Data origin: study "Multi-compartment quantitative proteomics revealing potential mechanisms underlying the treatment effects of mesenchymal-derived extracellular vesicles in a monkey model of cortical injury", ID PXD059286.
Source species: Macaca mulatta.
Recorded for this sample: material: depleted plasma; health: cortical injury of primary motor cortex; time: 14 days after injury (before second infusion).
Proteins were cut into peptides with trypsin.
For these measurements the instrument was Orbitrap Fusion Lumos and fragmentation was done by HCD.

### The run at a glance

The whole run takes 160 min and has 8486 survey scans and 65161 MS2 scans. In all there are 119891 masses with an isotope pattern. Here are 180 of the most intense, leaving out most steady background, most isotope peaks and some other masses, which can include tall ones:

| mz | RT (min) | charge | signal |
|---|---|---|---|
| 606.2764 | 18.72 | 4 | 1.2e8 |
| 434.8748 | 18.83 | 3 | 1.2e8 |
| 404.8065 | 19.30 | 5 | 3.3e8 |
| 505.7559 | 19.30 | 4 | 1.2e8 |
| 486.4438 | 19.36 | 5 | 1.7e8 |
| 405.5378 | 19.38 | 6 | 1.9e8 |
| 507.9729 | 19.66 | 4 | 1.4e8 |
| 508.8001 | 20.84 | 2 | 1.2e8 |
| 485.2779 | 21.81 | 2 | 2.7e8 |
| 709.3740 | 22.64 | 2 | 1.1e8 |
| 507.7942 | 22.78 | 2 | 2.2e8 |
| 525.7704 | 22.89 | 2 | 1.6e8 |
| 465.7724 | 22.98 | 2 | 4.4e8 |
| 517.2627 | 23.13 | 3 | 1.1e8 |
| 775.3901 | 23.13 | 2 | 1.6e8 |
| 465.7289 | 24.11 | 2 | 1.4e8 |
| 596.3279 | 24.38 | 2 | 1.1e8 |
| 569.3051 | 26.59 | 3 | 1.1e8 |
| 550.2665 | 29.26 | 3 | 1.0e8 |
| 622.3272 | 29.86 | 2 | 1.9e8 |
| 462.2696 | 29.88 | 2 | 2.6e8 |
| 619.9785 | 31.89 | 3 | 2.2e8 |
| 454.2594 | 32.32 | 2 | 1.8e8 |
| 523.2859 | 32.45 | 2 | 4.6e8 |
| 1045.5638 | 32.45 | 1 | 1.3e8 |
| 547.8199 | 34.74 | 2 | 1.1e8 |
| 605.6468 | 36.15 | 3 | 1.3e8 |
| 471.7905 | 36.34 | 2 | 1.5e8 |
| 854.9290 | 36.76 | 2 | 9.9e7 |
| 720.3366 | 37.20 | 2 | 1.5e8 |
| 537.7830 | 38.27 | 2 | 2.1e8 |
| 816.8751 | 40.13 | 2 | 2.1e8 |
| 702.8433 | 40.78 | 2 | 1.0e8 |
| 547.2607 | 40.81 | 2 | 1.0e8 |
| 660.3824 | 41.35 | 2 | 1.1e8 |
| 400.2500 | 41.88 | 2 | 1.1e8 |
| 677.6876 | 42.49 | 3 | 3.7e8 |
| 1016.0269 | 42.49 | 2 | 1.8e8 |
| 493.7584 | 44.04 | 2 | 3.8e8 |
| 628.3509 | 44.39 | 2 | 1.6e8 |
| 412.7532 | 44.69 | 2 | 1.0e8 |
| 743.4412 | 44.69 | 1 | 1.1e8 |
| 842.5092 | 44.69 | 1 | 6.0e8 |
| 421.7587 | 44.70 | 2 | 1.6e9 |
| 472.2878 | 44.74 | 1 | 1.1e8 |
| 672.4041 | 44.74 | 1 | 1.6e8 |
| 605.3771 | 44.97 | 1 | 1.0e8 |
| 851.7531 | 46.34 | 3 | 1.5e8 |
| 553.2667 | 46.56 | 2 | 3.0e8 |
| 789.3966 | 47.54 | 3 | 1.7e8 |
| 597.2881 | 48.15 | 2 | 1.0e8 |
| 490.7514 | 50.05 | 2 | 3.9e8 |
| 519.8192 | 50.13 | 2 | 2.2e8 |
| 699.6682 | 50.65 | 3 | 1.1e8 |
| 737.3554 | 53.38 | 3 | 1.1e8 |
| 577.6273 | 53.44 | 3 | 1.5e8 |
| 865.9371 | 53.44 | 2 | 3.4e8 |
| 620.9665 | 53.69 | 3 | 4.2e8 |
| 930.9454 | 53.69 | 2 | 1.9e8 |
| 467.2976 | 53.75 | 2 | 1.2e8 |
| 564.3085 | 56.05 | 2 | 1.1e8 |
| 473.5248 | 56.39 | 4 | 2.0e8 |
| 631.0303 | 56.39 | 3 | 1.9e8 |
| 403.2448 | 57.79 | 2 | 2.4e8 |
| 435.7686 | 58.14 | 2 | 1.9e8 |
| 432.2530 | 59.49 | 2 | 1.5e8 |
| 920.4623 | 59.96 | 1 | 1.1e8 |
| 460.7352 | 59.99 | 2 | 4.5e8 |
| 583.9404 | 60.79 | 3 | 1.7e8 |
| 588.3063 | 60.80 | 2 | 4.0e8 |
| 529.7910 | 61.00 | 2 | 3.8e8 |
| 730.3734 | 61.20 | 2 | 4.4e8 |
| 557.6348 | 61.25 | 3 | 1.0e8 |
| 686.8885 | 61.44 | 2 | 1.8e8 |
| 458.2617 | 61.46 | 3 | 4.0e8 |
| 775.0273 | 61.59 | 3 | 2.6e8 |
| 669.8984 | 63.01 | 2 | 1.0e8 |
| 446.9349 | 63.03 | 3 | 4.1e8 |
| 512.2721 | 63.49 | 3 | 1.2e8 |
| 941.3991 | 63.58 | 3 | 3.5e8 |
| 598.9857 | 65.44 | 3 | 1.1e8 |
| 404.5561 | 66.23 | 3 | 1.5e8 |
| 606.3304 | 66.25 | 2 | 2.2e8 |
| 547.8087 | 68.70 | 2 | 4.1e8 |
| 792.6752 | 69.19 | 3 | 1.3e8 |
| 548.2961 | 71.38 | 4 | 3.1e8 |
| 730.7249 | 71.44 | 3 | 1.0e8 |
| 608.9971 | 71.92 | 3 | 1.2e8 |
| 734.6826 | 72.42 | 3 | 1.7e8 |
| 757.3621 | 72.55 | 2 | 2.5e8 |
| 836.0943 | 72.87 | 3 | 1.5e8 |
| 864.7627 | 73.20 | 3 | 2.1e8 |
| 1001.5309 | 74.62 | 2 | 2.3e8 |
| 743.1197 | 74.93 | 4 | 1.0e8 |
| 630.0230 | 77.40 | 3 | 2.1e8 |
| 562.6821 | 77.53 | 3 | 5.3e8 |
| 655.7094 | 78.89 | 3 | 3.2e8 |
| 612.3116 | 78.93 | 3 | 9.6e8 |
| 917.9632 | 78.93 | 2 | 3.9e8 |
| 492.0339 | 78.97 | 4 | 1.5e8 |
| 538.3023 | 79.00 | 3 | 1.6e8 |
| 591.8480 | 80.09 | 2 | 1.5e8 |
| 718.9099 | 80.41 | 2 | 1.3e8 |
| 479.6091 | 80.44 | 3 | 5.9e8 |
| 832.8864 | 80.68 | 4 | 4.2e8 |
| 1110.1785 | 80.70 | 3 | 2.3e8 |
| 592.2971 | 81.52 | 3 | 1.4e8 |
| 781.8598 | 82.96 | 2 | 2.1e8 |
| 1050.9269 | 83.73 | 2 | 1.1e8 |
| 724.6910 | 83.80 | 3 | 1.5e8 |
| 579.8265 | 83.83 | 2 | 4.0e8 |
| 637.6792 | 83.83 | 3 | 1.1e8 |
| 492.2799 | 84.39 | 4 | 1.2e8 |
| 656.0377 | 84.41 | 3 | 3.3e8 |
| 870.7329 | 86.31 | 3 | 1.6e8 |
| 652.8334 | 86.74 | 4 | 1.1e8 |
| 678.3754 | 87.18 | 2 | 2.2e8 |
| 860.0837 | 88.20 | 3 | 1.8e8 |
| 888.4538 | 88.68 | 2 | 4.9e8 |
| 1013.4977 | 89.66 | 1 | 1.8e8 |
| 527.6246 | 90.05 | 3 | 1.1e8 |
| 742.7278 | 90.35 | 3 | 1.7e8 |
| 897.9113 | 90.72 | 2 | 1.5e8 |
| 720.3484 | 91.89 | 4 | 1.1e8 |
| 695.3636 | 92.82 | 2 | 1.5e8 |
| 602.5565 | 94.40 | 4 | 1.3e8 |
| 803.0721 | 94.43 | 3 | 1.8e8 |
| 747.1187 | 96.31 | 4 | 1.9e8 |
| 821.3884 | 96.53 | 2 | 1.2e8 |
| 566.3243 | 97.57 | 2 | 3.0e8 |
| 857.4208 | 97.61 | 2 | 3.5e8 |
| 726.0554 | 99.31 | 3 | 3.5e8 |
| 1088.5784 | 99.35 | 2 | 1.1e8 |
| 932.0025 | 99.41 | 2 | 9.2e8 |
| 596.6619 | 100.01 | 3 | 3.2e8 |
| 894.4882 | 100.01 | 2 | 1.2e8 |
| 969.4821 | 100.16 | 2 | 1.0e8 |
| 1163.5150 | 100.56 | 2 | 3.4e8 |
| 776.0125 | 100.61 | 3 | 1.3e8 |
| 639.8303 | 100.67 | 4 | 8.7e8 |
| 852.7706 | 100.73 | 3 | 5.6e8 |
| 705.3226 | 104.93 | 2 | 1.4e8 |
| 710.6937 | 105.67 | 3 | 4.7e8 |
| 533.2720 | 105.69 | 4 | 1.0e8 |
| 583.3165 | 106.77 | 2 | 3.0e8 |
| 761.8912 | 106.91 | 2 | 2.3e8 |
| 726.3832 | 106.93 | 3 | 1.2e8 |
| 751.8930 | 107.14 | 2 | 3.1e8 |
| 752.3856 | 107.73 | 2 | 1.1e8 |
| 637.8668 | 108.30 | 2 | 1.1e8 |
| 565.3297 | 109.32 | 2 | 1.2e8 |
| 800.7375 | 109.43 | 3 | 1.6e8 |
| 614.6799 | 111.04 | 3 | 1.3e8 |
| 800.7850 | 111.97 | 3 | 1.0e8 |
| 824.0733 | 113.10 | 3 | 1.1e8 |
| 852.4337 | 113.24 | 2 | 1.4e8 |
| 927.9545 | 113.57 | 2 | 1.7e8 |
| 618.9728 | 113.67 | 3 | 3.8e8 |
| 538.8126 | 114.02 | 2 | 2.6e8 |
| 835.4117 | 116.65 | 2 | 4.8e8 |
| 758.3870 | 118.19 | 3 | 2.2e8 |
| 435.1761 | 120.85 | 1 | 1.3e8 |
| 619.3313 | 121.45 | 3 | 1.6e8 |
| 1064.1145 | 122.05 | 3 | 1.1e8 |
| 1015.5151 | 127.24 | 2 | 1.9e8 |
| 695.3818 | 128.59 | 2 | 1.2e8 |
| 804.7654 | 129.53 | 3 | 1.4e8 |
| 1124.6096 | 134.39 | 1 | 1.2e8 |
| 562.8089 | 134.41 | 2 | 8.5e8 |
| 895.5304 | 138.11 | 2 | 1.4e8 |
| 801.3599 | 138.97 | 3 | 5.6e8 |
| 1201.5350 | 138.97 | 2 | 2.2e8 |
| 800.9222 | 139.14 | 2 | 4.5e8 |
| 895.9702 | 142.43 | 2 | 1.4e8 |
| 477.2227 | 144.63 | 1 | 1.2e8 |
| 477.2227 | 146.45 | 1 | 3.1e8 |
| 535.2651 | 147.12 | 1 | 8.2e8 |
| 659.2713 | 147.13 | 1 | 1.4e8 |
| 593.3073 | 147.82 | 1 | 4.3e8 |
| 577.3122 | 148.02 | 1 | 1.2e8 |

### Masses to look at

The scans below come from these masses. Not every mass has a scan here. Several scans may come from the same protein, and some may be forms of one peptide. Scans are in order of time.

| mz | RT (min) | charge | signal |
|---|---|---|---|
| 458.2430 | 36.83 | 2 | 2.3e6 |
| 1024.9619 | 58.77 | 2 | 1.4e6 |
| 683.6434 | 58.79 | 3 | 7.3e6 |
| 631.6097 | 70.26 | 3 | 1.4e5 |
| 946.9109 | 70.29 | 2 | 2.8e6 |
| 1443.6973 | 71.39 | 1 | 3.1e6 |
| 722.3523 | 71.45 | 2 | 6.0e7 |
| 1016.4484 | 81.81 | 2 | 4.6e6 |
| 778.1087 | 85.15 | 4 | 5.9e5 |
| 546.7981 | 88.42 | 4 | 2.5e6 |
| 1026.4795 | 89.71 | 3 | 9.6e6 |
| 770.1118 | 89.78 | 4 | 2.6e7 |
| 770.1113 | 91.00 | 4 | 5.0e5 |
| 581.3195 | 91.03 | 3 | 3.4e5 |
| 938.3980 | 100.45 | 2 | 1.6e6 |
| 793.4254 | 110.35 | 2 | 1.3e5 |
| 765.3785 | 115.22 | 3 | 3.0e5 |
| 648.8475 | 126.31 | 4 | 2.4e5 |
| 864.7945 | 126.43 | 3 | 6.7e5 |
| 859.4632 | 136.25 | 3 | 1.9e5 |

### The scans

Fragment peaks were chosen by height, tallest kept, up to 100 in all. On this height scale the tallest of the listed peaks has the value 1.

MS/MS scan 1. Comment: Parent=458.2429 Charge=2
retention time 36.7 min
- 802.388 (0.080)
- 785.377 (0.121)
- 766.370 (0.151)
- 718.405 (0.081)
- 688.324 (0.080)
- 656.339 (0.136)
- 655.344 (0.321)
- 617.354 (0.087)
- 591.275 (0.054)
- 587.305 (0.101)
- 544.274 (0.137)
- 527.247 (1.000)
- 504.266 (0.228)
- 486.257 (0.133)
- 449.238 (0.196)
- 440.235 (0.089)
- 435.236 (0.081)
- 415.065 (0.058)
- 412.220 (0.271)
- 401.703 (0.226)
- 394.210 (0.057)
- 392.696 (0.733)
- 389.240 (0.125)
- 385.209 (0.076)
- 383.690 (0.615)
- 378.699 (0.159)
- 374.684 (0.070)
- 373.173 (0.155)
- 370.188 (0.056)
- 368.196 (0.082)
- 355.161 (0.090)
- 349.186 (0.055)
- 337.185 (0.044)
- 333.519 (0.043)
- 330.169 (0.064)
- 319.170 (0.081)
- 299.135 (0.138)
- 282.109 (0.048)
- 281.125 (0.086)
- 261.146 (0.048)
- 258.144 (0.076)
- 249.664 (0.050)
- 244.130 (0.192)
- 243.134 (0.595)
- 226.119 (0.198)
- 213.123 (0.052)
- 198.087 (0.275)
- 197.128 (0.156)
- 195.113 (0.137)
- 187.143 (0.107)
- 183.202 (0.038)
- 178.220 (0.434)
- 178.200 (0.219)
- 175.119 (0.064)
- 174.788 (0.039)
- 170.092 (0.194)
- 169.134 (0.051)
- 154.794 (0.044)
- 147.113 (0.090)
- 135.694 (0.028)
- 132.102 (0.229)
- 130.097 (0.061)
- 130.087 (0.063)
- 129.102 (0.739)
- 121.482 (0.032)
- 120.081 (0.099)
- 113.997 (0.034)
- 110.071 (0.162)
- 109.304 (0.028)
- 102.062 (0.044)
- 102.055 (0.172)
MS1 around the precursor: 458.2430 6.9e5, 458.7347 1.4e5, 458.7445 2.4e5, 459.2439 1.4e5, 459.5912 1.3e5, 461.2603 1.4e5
Explained peaks:
132.102: y1+ +L
261.146: y2+ +E
389.240: y3+ +K
504.266: y4+ +D
617.354: y5+ +L
718.405: y6+ +T
394.210: y7++ +S(-18.01)
198.087: b2+ +QS(-18.01)
299.135: b3+ +T
412.220: b4+ +L
527.247: b5+ +D
655.344: b6+ +K
392.696: b7++ +E
243.134: y2-H2O+
486.257: y4-H2O+
385.209: y7-H2O++
281.125: b3-H2O+
282.109: b3-NH3+
319.170: b6-H2O++
766.370: b7-H2O+
383.690: b7-H2O++
170.092: a2+
449.238: prec-H2O++
244.130: DK internal
258.144: KE internal
330.169: TLD internal
355.161: DKE-H2O internal
373.173: DKE internal
102.055: immonium E
Peptide candidates:
1) QS(-18.01)TLDKEL (confidence 0.75)
2) QST(-18.01)LDKEL (confidence 0.05)
These differ only in where the modification sits.
From: C4b-binding protein alpha chain (EGK_01711, G7MEQ0), if the peptide is right

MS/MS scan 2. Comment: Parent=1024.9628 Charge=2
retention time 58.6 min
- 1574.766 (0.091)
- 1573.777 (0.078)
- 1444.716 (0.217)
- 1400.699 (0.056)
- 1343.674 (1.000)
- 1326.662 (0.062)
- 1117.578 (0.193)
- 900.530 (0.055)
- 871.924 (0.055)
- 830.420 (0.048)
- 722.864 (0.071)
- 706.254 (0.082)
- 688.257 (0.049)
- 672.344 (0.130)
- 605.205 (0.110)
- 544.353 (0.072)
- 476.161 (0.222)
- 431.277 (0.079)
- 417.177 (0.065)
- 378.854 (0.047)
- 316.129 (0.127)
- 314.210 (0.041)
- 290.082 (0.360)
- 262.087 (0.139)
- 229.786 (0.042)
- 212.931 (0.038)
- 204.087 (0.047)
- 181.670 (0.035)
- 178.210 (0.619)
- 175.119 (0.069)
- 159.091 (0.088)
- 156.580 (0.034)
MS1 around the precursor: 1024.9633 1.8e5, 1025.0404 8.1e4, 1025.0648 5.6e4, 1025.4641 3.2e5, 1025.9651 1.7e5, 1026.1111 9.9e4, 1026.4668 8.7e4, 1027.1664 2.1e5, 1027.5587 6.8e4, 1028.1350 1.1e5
Explained peaks:
175.119: y1+ +R
431.277: y4+ +AGK
544.353: y5+ +L
900.530: y8+ +EQV
1117.578: y10+ +GC(+57.02)
1343.674: y12+ +PE
672.344: y12++
1444.716: y13+ +T
722.864: y13++
1573.777: y14+ +E
290.082: b2+ +C(+57.02)E
476.161: b3+ +W
605.205: b4+ +E
706.254: b5+ +T
1326.662: y12-NH3+
871.924: y15-NH3++
262.087: a2+
316.129: EW internal
417.177: WET internal
159.091: immonium W
Peptide candidates:
1) C(+57.02)EWETPEGC(+57.02)EQVLAGKR (confidence 0.99)
From: C4b-binding protein alpha chain (EGK_01711, G7MEQ0)

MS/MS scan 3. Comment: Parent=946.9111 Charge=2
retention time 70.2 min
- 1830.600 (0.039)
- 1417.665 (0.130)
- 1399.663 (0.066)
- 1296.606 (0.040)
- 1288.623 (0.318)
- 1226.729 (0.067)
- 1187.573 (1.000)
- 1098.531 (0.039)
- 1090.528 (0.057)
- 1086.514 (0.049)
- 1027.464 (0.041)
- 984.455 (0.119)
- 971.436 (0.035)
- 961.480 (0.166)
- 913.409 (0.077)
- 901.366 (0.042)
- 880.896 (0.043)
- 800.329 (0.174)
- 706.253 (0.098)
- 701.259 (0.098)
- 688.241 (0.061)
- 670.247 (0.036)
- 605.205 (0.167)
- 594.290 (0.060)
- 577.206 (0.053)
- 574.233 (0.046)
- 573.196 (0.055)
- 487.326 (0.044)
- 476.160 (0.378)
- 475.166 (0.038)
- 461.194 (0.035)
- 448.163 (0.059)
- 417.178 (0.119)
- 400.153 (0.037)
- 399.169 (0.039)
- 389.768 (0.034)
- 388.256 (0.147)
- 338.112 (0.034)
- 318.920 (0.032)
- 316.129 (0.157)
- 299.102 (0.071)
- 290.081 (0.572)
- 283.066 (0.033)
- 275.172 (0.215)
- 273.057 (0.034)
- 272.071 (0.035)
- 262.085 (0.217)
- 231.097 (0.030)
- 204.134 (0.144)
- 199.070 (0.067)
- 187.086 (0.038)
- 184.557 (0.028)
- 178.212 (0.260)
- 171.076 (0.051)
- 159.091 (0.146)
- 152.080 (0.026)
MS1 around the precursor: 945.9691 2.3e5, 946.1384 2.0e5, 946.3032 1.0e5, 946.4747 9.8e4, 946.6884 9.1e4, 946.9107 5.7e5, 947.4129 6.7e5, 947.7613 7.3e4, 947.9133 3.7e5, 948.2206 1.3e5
Relative to scan 2, the neutral mass is about 156.10 Da lighter. Recurring here: that scan's b2+, b3+, b4+ and b5+. Shifted by that mass, divided by the ion's charge: scan 2's y4+ to 275.172 (y3+ here), y5+ to 388.256 (y4+ here), y10+ to 961.480 (y9+ here), y12+ to 1187.573 (y11+ here), y12++ to 594.290 (y11++ here).
Explained peaks:
204.134: y2+ +GK
275.172: y3+ +A
388.256: y4+ +L
487.326: y5+ +V
961.480: y9+
1090.528: y10+ +E
1187.573: y11+ +P
594.290: y11++
1288.623: y12+ +T
1417.665: y13+ +E
290.081: b2+ +C(+57.02)E
476.160: b3+ +W
605.205: b4+ +E
706.253: b5+ +T
1399.663: y13-H2O+
272.071: b2-H2O+
688.241: b5-H2O+
262.085: a2+
448.163: a3+
577.206: a4+
231.097: ET internal
316.129: EW internal
399.169: WET-H2O internal
417.178: WET internal
573.196: PEGC(+57.02)E internal
701.259: PEGC(+57.02)EQ internal
159.091: immonium W
Peptide candidates:
1) C(+57.02)EWETPEGC(+57.02)EQVLAGK (confidence 0.99)
From: C4b-binding protein alpha chain (EGK_01711, G7MEQ0)

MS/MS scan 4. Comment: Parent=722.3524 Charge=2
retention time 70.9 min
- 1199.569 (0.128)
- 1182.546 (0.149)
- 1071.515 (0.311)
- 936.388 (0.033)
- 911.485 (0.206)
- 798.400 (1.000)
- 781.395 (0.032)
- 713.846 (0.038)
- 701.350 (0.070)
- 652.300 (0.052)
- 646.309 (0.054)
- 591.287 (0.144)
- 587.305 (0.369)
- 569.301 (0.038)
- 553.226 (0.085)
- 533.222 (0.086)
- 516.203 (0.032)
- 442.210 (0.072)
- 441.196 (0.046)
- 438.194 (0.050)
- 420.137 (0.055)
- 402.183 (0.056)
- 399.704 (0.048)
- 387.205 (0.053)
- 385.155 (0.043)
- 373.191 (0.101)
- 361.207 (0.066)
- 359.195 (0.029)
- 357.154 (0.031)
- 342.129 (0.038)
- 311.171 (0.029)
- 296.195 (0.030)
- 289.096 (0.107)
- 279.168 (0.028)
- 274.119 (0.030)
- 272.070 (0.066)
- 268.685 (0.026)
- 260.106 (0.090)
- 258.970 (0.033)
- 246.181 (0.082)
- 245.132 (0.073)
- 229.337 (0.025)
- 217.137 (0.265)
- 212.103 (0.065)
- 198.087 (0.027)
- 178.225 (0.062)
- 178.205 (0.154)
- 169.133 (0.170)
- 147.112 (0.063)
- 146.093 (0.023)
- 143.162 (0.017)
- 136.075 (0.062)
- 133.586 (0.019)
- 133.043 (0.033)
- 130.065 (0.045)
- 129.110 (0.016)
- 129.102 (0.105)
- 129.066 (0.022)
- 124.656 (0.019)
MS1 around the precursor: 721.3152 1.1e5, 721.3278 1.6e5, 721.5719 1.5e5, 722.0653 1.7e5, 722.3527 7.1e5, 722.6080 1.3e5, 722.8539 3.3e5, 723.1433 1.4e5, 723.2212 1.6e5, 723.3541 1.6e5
Explained peaks:
147.112: y1+ +K
246.181: y2+ +V
361.207: y3+ +D
587.305: y5+ +PE
701.350: y6+ +N
798.400: y7+ +P
399.704: y7++
911.485: y8+ +L
1071.515: y9+ +C(+57.02)
1199.569: y10+ +Q
245.132: b2+ +LM
373.191: b3+ +Q
533.222: b4+ +C(+57.02)
646.309: b5+ +L
129.102: y1-H2O+
1182.546: y10-NH3+
591.287: y10-H2O++
217.137: a2+
713.846: prec-NH3++
212.103: PN internal
260.106: MQ internal
289.096: QC(+57.02) internal
342.129: PED internal
402.183: QC(+57.02)L internal
420.137: MQC(+57.02) internal
441.196: PEDV internal
553.226: PNPED internal
133.043: immonium C(cam)
Peptide candidates:
1) LMQC(+57.02)LPNPEDVK (confidence 0.99)
From: C4b-binding protein alpha chain (EGK_01711, G7MEQ0)

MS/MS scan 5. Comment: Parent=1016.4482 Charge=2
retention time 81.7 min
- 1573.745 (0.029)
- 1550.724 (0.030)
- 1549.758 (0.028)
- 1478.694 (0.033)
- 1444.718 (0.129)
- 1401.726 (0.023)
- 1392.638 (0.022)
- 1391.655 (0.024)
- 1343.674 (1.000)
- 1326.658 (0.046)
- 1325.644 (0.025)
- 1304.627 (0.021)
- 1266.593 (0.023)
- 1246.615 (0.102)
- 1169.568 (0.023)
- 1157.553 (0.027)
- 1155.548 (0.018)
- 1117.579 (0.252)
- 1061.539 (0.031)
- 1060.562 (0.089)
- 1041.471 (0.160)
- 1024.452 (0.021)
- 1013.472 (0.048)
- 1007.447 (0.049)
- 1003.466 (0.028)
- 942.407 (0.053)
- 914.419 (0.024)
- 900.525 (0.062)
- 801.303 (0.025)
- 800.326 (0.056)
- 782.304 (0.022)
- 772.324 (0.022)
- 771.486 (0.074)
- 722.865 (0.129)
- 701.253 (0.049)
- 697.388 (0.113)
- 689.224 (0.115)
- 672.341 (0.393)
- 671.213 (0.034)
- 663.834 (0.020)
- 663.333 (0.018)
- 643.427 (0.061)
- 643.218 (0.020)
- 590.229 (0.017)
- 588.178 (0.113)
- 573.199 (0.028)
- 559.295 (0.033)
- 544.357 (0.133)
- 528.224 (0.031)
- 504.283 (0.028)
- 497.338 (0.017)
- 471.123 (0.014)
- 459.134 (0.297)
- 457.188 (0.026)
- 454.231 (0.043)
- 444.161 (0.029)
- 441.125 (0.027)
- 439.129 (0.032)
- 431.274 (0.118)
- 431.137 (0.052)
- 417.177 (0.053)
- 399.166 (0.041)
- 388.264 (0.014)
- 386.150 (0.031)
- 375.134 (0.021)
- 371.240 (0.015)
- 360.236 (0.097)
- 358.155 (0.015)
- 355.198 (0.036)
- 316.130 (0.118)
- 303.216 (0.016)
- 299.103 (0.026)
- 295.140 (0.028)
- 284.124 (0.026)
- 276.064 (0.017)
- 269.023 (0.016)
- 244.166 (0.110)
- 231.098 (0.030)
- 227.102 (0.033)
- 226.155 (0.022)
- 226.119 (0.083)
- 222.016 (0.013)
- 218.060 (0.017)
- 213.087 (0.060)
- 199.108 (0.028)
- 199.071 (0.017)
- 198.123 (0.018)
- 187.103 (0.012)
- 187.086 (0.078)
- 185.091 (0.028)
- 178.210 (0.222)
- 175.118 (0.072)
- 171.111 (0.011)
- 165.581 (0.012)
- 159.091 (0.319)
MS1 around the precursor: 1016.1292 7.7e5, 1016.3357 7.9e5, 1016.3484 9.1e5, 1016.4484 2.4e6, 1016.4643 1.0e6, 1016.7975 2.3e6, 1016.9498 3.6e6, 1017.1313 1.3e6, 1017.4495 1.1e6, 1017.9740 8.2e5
Compared with scan 2, this peptide measures about 17.03 Da lighter. Shared peaks include scan 2's y4+, y5+, y8+, y10+, y12+, y12++, y13+ and y13++. Moved by the same mass: that scan's b3+ to 459.134, b4+ to 588.178, b5+ to 689.224.
Explained peaks:
175.118: y1+ +R
303.216: y2+ +K
360.236: y3+ +G
431.274: y4+ +A
544.357: y5+ +L
643.427: y6+ +V
771.486: y7+ +Q
900.525: y8+ +E
1060.562: y9+ +C(+57.02)
1117.579: y10+ +G
559.295: y10++
1246.615: y11+ +E
1343.674: y12+ +P
672.341: y12++
1444.718: y13+ +T
722.865: y13++
459.134: b3+ +C(+39.99)EW
588.178: b4+ +E
689.224: b5+ +T
1326.658: y12-NH3+
663.333: y12-H2O++
663.834: y12-NH3++
441.125: b3-H2O+
671.213: b5-H2O+
431.137: a3+
1007.447: prec-H2O++
171.111: TP-CO internal
199.108: TP internal
213.087: ET-H2O internal
218.060: GC(+57.02) internal
227.102: PE internal
231.098: ET internal
284.124: PEG internal
316.130: EW internal
399.166: WET-H2O internal
417.177: WET internal
573.199: PEGC(+57.02)E internal
701.253: PEGC(+57.02)EQ internal
159.091: immonium W
Peptide candidates:
1) C(+39.99)EWETPEGC(+57.02)EQVLAGKR (confidence 0.70)
From: C4b-binding protein alpha chain (EGK_01711, G7MEQ0), if the peptide is right

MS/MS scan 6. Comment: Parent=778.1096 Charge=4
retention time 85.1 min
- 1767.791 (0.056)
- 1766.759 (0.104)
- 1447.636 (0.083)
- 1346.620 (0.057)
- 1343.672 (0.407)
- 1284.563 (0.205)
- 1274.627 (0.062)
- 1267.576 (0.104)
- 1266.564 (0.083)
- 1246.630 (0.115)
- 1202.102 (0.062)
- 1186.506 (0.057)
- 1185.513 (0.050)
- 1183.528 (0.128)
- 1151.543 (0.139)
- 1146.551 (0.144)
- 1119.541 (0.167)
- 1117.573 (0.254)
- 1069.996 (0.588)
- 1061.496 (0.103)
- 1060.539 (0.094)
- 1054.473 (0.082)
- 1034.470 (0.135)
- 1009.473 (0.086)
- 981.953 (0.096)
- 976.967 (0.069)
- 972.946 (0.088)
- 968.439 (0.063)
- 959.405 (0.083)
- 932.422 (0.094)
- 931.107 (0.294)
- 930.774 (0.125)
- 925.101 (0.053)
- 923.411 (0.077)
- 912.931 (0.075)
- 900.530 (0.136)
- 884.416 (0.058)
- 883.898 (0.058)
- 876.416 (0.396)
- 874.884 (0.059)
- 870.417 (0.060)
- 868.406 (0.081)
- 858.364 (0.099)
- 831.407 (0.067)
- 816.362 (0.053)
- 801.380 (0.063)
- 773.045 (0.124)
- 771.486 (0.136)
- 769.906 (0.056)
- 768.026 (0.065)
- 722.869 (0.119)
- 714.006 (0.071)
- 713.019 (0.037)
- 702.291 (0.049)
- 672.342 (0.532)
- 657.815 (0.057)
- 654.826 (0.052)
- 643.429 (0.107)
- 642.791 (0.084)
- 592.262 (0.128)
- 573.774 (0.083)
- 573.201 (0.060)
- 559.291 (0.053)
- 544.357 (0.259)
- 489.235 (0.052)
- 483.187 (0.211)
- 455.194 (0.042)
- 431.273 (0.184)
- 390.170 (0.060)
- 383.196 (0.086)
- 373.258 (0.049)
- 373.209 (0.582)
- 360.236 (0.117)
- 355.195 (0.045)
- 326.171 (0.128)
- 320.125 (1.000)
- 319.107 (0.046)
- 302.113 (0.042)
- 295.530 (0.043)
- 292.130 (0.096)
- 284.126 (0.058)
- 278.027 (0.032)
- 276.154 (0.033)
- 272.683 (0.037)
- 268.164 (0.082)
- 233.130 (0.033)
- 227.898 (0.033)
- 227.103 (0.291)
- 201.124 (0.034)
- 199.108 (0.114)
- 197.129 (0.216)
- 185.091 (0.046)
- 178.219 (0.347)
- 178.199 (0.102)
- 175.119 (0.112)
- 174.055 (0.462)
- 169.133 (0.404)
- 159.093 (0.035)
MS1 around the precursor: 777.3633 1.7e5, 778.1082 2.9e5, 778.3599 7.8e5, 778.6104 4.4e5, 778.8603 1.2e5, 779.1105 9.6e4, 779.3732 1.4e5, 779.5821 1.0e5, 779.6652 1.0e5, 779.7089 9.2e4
Against scan 2, this peptide measures about 1060.50 Da heavier. Shared peaks include scan 2's y1+, y4+, y5+, y8+, y10+, y12+, y12++ and y13++. Moved by the same mass: that scan's b5+ to 1766.759 (b13+ here).
Explained peaks:
175.119: y1+ +R
360.236: y3+ +GK
431.273: y4+ +A
544.357: y5+ +L
272.683: y5++
643.429: y6+ +V
771.486: y7+ +Q
900.530: y8+ +E
1117.573: y10+ +GC(+57.02)
559.291: y10++
1246.630: y11+ +E
1343.672: y12+ +P
672.342: y12++
722.869: y13++ +T
1151.543: y19++
768.026: y19+++
876.416: y22+++ +PEV
930.774: y23+++ +Y
320.125: b2+ +TW(+31.99)
483.187: b3+ +Y
1061.496: b8+
1766.759: b13+
932.422: b14++ +P
302.113: b2-H2O+
874.884: b13-H2O++
923.411: b14-H2O++
292.130: a2+
455.194: a3+
169.133: VP-CO internal
197.129: VP internal
199.108: TP internal
227.103: PE internal
284.126: PEG internal
326.171: PEV internal
489.235: YPEV internal
573.201: PEGC(+57.02)E internal
159.093: immonium W
931.107: y23+++ iso1
Peptide candidates:
1) TW(+31.99)YPEVPRC(+57.02)EWETPEGC(+57.02)EQVLAGKR (confidence 0.90)
From: C4b-binding protein alpha chain (EGK_01711, G7MEQ0)

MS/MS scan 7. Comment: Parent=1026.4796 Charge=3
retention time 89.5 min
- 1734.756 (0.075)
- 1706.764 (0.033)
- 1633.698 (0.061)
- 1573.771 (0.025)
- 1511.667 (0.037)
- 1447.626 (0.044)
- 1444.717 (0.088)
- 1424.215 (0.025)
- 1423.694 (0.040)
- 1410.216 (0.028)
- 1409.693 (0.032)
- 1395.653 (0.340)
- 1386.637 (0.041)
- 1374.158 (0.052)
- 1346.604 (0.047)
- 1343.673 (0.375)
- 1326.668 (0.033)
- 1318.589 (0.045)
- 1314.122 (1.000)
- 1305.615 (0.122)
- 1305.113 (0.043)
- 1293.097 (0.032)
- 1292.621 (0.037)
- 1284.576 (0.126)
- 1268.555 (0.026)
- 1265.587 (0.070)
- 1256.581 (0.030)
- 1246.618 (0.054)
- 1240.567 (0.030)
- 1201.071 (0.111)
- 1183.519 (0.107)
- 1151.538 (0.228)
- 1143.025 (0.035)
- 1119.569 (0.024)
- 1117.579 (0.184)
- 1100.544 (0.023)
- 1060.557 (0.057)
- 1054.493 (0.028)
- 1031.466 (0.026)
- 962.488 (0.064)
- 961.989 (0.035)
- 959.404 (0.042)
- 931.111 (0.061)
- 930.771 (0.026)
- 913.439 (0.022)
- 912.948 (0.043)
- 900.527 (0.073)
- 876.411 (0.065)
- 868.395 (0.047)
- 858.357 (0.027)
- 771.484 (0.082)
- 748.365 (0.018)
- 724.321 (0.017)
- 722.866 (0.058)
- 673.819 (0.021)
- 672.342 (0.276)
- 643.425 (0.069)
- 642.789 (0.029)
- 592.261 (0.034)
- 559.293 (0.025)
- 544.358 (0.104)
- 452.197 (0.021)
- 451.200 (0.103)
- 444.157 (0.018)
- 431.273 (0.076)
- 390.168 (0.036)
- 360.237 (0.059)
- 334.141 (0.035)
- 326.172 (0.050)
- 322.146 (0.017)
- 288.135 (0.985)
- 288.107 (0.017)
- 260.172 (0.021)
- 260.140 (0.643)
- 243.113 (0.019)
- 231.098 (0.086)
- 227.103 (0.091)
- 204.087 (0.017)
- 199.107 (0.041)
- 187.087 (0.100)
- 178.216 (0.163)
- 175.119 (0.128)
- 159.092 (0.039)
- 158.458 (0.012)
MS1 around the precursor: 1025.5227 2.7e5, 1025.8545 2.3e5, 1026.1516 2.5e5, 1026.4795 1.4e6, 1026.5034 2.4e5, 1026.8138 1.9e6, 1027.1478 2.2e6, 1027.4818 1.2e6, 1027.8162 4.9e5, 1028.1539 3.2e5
Relative to scan 6, the neutral mass is about 31.99 Da lighter. Recurring here: scan 6's y10++, y11+, y12+, y12++, y13++, y19++, y22+++ and y23+++. Shifted by that mass: scan 6's b2+ to 288.135, b3+ to 451.200, b13+ to 1734.756.
Explained peaks:
175.119: y1+ +R
360.237: y3+ +GK
431.273: y4+ +A
544.358: y5+ +L
643.425: y6+ +V
771.484: y7+ +Q
900.527: y8+ +E
1060.557: y9+ +C(+57.02)
1117.579: y10+ +G
559.293: y10++
1246.618: y11+ +E
1343.673: y12+ +P
672.342: y12++
1444.717: y13+ +T
722.866: y13++
1573.771: y14+ +E
1151.538: y19++
1201.071: y20++ +V
1265.587: y21++ +E
1314.122: y22++ +P
876.411: y22+++
1395.653: y23++ +Y
930.771: y23+++
288.135: b2+ +TW
451.200: b3+ +Y
1318.589: b10+
1633.698: b12+ +WE
1734.756: b13+ +T
1100.544: y10-NH3+
1143.025: y19-NH3++
1256.581: y21-H2O++
1305.113: y22-H2O++
1305.615: y22-NH3++
1386.637: y23-H2O++
260.140: a2+
1706.764: a13+
199.107: TP internal
227.103: PE internal
231.098: ET internal
326.172: PEV internal
390.168: YPE internal
444.157: PEGC(+57.02) internal
858.357: PRC(+57.02)EWE internal
159.092: immonium W
931.111: y23+++ iso1
Peptide candidates:
1) TWYPEVPRC(+57.02)EWETPEGC(+57.02)EQVLAGKR (confidence 0.99)
From: C4b-binding protein alpha chain (EGK_01711, G7MEQ0)

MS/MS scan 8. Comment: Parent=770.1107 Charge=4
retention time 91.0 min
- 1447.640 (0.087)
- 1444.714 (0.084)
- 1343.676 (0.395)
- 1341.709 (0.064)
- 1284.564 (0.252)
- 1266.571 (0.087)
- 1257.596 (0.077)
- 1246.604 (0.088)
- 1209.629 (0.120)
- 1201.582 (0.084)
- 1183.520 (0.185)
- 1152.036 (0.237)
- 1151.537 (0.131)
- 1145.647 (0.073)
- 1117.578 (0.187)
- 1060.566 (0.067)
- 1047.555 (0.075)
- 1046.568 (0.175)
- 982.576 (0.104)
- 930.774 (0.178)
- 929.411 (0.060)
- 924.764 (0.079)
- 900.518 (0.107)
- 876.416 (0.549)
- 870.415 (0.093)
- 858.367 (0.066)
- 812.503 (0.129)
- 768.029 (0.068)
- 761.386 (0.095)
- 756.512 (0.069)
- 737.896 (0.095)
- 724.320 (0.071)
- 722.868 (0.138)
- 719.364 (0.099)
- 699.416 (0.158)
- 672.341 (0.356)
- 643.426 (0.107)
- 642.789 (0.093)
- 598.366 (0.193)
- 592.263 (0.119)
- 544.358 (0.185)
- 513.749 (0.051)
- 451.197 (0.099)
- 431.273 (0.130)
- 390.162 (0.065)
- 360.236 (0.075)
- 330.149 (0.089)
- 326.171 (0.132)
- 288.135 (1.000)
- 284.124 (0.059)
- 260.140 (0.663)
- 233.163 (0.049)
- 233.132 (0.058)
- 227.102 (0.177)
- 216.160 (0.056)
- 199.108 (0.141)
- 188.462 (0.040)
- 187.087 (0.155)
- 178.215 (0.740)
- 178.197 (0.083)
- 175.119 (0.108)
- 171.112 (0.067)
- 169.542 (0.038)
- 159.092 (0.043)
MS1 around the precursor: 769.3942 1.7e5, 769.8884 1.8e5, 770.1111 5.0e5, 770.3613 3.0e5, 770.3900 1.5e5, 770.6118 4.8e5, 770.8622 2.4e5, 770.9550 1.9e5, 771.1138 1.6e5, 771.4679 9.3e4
The same neutral mass as scan 7, at another charge. Recurring here: scan 7's y10+, y12+, y12++, y13+, y13++, y19++, y22+++ and y23+++.
Explained peaks:
175.119: y1+ +R
360.236: y3+ +GK
431.273: y4+ +A
544.358: y5+ +L
643.426: y6+ +V
900.518: y8+ +EQ
1060.566: y9+ +C(+57.02)
1117.578: y10+ +G
1343.676: y12+ +PE
672.341: y12++
1444.714: y13+ +T
722.868: y13++
1151.537: y19++
768.029: y19+++
876.416: y22+++ +PEV
930.774: y23+++ +Y
288.135: b2+ +TW
451.197: b3+ +Y
260.140: a2+
171.112: TP-CO internal
199.108: TP internal
227.102: PE internal
284.124: PEG internal
326.171: PEV internal
159.092: immonium W
1152.036: y19++ iso1
Peptide candidates:
1) TWYPEVPRC(+57.02)EWETPEGC(+57.02)EQVLAGKR (confidence 0.98)
From: C4b-binding protein alpha chain (EGK_01711, G7MEQ0)

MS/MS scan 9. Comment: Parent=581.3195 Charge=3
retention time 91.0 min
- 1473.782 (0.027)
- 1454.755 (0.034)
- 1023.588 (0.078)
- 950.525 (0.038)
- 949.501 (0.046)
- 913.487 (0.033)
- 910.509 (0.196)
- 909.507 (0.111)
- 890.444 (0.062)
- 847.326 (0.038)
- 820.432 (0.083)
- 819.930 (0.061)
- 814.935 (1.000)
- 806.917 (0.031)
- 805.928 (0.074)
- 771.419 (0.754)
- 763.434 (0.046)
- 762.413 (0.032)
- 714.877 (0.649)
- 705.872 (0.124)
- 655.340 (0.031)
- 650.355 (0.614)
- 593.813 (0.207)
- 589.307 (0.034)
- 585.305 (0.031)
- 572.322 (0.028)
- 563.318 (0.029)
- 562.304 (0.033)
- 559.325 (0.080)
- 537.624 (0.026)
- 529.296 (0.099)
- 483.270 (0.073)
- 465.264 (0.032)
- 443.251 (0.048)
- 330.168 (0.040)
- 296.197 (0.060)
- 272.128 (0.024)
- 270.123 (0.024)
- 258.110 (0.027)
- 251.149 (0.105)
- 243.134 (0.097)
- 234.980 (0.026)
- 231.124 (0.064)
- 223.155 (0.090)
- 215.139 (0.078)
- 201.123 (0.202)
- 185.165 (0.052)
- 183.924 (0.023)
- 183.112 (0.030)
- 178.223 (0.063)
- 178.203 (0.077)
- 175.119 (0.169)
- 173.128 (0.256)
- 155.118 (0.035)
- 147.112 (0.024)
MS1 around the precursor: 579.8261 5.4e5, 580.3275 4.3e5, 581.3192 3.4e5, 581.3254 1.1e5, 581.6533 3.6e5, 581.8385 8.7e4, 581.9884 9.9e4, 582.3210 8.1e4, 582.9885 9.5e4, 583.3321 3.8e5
Explained peaks:
175.119: y1+ +R
465.264: y7++
529.296: y8++ +Q
593.813: y9++ +E
650.355: y10++ +I
714.877: y11++ +E
771.419: y12++ +L
814.935: y13++ +S
201.123: b2+ +LS
443.251: b4+ +LE
585.305: y9-NH3++
705.872: y11-H2O++
762.413: y12-H2O++
805.928: y13-H2O++
183.112: b2-H2O+
296.197: b3-H2O+
173.128: a2+
215.139: LE-CO internal
243.134: LE internal
258.110: EQ internal
330.168: SLE internal
Peptide candidates:
1) LSLEIEQLELQRDR (confidence 0.99)
From: C4b-binding protein alpha chain (EGK_01711, G7MEQ0)

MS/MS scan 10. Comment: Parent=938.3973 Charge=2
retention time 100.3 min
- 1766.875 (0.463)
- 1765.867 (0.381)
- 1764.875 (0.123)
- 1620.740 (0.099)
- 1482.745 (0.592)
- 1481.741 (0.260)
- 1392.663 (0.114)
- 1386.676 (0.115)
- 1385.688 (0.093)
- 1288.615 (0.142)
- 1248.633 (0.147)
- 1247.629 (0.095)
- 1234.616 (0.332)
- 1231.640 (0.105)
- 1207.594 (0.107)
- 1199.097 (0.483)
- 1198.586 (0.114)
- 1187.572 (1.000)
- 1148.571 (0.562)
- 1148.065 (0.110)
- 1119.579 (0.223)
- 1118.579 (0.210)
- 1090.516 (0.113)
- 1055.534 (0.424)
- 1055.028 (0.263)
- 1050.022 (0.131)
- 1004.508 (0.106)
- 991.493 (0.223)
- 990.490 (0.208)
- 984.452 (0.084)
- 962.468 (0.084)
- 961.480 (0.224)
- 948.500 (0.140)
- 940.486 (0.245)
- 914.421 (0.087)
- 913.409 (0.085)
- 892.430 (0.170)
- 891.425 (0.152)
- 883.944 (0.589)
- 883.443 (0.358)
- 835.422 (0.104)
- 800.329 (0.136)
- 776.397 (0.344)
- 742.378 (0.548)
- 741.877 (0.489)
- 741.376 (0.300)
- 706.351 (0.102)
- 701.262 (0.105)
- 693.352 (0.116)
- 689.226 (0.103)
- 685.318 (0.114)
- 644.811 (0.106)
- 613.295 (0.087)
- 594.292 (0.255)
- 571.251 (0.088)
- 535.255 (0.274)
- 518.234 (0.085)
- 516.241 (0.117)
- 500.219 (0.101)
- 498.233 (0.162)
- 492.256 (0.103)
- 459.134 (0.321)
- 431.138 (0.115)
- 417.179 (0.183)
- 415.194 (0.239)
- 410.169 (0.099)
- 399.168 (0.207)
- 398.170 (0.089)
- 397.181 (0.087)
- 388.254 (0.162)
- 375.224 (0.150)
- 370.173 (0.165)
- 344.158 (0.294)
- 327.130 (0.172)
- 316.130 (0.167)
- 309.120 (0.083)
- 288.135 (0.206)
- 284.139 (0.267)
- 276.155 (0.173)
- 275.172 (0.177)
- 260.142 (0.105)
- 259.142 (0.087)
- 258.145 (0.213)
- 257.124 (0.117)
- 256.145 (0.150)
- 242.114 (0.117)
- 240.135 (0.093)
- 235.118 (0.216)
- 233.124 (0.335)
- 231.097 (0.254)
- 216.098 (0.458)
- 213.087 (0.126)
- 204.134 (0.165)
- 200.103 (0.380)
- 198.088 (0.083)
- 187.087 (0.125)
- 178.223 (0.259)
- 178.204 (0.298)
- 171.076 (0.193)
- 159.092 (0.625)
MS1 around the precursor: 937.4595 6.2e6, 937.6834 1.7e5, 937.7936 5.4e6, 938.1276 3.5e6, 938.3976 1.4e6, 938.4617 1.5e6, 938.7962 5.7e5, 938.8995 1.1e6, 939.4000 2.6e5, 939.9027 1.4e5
Against scan 3, the neutral mass is about 17.03 Da lighter. The peaks in common include scan 3's y2+, y3+, y4+, y9+, y10+, y11+, y11++ and y12+. Shifted by that mass: that scan's b3+ to 459.134, b5+ to 689.226.
Explained peaks:
204.134: y2+ +GK
275.172: y3+ +A
388.254: y4+ +L
961.480: y9+
1090.516: y10+ +E
1187.572: y11+ +P
594.292: y11++
1288.615: y12+ +T
644.811: y12++
459.134: b3+ +C(+39.99)EW
689.226: b5+ +ET
258.145: y3-NH3+
431.138: a3+
159.092: immonium W
Peptide candidates:
1) C(+39.99)EWETPEGC(+57.02)EQVLAGK (confidence 0.70)
From: C4b-binding protein alpha chain (EGK_01711, G7MEQ0), if the peptide is right

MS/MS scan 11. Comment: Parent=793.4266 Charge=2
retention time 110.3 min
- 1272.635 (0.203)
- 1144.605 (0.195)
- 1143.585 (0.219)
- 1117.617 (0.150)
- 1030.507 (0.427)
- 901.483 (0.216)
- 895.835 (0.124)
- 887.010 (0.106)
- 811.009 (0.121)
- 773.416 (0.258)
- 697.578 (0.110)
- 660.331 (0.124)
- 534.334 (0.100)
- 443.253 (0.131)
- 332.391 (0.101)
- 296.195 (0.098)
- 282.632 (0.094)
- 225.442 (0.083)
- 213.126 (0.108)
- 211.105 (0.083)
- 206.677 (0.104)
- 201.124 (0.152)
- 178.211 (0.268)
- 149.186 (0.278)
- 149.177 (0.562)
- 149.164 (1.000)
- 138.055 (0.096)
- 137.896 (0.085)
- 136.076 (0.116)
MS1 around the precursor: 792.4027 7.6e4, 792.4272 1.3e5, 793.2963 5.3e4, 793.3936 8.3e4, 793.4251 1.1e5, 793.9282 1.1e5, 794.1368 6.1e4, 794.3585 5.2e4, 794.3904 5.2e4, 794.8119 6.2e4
Explained peaks:
660.331: y5+
773.416: y6+ +L
901.483: y7+ +Q
1030.507: y8+ +E
1143.585: y9+ +I
1272.635: y10+ +E
201.124: b2+ +LS
443.253: b4+ +LE
296.195: b3-H2O+
Peptide candidates:
1) LSLEIEQLELQRD (confidence 0.99)
From: C4b-binding protein alpha chain (EGK_01711, G7MEQ0)

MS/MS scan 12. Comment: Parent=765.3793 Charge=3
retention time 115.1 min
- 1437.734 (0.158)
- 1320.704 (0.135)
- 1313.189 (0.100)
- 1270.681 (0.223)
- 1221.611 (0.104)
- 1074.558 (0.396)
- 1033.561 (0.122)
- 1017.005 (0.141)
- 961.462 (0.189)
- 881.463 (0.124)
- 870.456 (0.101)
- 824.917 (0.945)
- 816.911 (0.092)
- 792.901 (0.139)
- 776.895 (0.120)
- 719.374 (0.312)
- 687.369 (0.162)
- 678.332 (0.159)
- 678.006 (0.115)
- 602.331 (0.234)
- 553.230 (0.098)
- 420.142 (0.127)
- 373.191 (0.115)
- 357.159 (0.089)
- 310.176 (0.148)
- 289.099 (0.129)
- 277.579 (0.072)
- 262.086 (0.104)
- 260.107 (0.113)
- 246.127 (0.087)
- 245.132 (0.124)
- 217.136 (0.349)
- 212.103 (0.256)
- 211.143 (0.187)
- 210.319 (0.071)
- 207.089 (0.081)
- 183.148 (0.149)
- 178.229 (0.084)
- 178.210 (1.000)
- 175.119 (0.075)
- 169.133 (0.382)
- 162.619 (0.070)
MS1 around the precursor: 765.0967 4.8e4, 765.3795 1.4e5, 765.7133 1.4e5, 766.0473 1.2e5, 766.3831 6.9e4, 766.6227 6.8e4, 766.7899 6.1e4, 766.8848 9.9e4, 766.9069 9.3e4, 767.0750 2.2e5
Relative to scan 4, the neutral mass is about 850.43 Da heavier. Shared peaks include scan 4's b2+ and b3+. Moved by the same mass, divided by the ion's charge: scan 4's y5+ to 1437.734 (y12+ here), y7++ to 824.917 (y14++ here).
Explained peaks:
310.176: y2+ +YK
1437.734: y12+
719.374: y12++
824.917: y14++ +PN
881.463: y15++ +L
245.132: b2+ +LM
373.191: b3+ +Q
687.369: y12-CH4SO++
217.136: a2+
553.230: PNPED internal
Peptide candidates:
1) LMQC(+57.02)LPNPEDVKM(+15.99)ALEVYK (confidence 0.90)
From: C4b-binding protein alpha chain (EGK_01711, G7MEQ0)

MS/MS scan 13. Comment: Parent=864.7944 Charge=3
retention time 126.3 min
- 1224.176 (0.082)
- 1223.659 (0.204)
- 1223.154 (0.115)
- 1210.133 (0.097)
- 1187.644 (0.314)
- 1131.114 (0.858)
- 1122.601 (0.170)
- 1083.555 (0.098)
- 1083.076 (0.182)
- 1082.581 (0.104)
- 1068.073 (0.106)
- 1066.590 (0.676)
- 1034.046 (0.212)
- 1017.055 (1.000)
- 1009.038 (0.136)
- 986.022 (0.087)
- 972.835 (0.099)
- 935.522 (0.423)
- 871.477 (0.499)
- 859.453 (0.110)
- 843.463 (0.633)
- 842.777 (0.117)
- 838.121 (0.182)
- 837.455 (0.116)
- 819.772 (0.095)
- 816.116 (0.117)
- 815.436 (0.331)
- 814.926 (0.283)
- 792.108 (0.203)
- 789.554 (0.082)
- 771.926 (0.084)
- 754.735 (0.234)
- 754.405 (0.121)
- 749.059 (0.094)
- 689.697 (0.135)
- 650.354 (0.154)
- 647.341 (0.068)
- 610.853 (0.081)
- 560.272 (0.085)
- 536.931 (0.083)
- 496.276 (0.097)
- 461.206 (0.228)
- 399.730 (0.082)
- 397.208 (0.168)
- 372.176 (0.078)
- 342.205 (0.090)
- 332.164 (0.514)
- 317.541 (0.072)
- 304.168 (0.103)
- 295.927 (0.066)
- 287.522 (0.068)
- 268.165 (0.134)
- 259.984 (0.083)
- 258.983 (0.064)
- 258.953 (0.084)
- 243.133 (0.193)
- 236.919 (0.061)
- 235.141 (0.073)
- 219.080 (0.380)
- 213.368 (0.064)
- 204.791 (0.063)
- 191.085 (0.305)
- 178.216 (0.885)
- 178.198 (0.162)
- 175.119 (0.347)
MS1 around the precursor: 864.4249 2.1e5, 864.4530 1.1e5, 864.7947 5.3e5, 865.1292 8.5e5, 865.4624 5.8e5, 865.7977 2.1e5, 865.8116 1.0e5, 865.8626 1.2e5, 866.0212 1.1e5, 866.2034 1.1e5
Against scan 9, the neutral mass is about 850.42 Da heavier. The peaks in common include that scan's y1+, y10++ and y13++.
Explained peaks:
175.119: y1+ +R
650.354: y10++
814.926: y13++ +SLE
871.477: y14++ +L
935.522: y15++ +K
1017.055: y16++ +Y
1066.590: y17++ +V
1131.114: y18++ +E
754.405: y18+++
1187.644: y19++ +L
792.108: y19+++
219.080: b2+ +M(+15.99)A
332.164: b3+ +L
461.206: b4+ +E
560.272: b5+ +V
647.341: b11++
1122.601: y18-NH3++
268.165: b3-CH4SO+
397.208: b4-CH4SO+
496.276: b5-CH4SO+
191.085: a2+
304.168: a3+
843.463: prec-CH4SO+++
243.133: LE internal
372.176: EIE internal
754.735: y18+++ iso1
Peptide candidates:
1) M(+15.99)ALEVYKLSLEIEQLELQRDR (confidence 0.99)
From: C4b-binding protein alpha chain (EGK_01711, G7MEQ0)

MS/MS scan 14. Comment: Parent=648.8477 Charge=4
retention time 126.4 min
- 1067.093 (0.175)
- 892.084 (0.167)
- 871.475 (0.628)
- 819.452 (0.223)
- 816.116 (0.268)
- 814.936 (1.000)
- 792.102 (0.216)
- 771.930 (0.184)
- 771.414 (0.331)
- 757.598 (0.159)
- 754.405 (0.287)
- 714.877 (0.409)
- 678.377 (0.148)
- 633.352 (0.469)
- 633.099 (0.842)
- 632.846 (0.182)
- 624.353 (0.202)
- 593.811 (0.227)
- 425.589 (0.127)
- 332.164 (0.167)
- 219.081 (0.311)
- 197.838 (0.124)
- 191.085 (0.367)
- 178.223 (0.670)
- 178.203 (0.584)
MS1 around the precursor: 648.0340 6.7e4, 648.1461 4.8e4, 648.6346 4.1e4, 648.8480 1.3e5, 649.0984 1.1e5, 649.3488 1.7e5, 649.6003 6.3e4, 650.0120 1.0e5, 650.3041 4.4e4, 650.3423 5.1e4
The same neutral mass as scan 13, at another charge and at about the same time. Recurring here: scan 13's b2+, b3+, y13++, y14++, y18+++ and y19+++.
Explained peaks:
593.811: y9++
714.877: y11++ +EI
771.414: y12++ +L
814.936: y13++ +S
871.475: y14++ +L
678.377: y16+++ +YK
754.405: y18+++ +EV
792.102: y19+++ +L
219.081: b2+ +M(+15.99)A
332.164: b3+ +L
191.085: a2+
632.846: prec-CH4SO++++
Peptide candidates:
1) M(+15.99)ALEVYKLSLEIEQLELQRDR (confidence 0.90)
From: C4b-binding protein alpha chain (EGK_01711, G7MEQ0)

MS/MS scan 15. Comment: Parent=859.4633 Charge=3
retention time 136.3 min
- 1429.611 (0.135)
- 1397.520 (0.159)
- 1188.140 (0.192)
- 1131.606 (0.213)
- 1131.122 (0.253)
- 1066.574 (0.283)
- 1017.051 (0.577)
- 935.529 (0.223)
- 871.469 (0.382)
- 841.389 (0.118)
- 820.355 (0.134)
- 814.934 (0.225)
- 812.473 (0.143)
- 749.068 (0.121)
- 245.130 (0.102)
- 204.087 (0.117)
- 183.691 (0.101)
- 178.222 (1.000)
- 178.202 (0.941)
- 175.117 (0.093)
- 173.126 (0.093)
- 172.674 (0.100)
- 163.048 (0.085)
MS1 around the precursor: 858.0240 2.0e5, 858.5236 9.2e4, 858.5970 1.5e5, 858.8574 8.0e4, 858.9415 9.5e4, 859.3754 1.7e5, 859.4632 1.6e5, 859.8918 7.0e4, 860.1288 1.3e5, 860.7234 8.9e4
Against scan 13, this peptide measures about 15.99 Da lighter. Shared peaks include that scan's y1+, y13++, y14++, y15++, y16++, y17++ and y18++.
Explained peaks:
175.117: y1+ +R
814.934: y13++
871.469: y14++ +L
935.529: y15++ +K
1017.051: y16++ +Y
1066.574: y17++ +V
1131.122: y18++ +E
1131.606: b10-NH3+
Peptide candidates:
1) MALEVYKLSLEIEQLELQRDR (confidence 0.90)
From: C4b-binding protein alpha chain (EGK_01711, G7MEQ0)

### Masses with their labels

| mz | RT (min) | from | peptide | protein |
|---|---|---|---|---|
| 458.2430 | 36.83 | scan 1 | QS(-18.01)TLDKEL (uncertain) | C4b-binding protein alpha chain (G7MEQ0), if the peptide is right |
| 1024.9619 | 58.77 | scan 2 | C(+57.02)EWETPEGC(+57.02)EQVLAGKR | C4b-binding protein alpha chain (G7MEQ0) |
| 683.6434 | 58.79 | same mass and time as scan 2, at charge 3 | C(+57.02)EWETPEGC(+57.02)EQVLAGKR | C4b-binding protein alpha chain (G7MEQ0) |
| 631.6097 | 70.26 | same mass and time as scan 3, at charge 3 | C(+57.02)EWETPEGC(+57.02)EQVLAGK | C4b-binding protein alpha chain (G7MEQ0) |
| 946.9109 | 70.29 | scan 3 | C(+57.02)EWETPEGC(+57.02)EQVLAGK | C4b-binding protein alpha chain (G7MEQ0) |
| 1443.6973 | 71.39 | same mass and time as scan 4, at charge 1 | LMQC(+57.02)LPNPEDVK | C4b-binding protein alpha chain (G7MEQ0) |
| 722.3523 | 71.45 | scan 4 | LMQC(+57.02)LPNPEDVK | C4b-binding protein alpha chain (G7MEQ0) |
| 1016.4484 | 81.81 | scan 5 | C(+39.99)EWETPEGC(+57.02)EQVLAGKR (uncertain) | C4b-binding protein alpha chain (G7MEQ0), if the peptide is right |
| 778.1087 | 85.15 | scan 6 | TW(+31.99)YPEVPRC(+57.02)EWETPEGC(+57.02)EQVLAGKR | C4b-binding protein alpha chain (G7MEQ0) |
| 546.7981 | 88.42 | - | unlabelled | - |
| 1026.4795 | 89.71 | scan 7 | TWYPEVPRC(+57.02)EWETPEGC(+57.02)EQVLAGKR | C4b-binding protein alpha chain (G7MEQ0) |
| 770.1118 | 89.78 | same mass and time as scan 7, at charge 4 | TWYPEVPRC(+57.02)EWETPEGC(+57.02)EQVLAGKR | C4b-binding protein alpha chain (G7MEQ0) |
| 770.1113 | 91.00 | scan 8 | TWYPEVPRC(+57.02)EWETPEGC(+57.02)EQVLAGKR | C4b-binding protein alpha chain (G7MEQ0) |
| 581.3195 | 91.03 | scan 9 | LSLEIEQLELQRDR | C4b-binding protein alpha chain (G7MEQ0) |
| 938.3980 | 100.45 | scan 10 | C(+39.99)EWETPEGC(+57.02)EQVLAGK (uncertain) | C4b-binding protein alpha chain (G7MEQ0), if the peptide is right |
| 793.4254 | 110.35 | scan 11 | LSLEIEQLELQRD | C4b-binding protein alpha chain (G7MEQ0) |
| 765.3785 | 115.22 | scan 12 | LMQC(+57.02)LPNPEDVKM(+15.99)ALEVYK | C4b-binding protein alpha chain (G7MEQ0) |
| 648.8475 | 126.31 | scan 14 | M(+15.99)ALEVYKLSLEIEQLELQRDR | C4b-binding protein alpha chain (G7MEQ0) |
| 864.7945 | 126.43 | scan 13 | M(+15.99)ALEVYKLSLEIEQLELQRDR | C4b-binding protein alpha chain (G7MEQ0) |
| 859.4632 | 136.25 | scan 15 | MALEVYKLSLEIEQLELQRDR | C4b-binding protein alpha chain (G7MEQ0) |

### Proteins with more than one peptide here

- Scans 2, 3, 4, 6, 7, 8, 9, 11, 12, 13, 14 and 15: 8 peptides of C4b-binding protein alpha chain (EGK_01711, G7MEQ0). These scans cover residues 603-660 of its 670 residues. Scans 1, 5 and 10 may belong here too.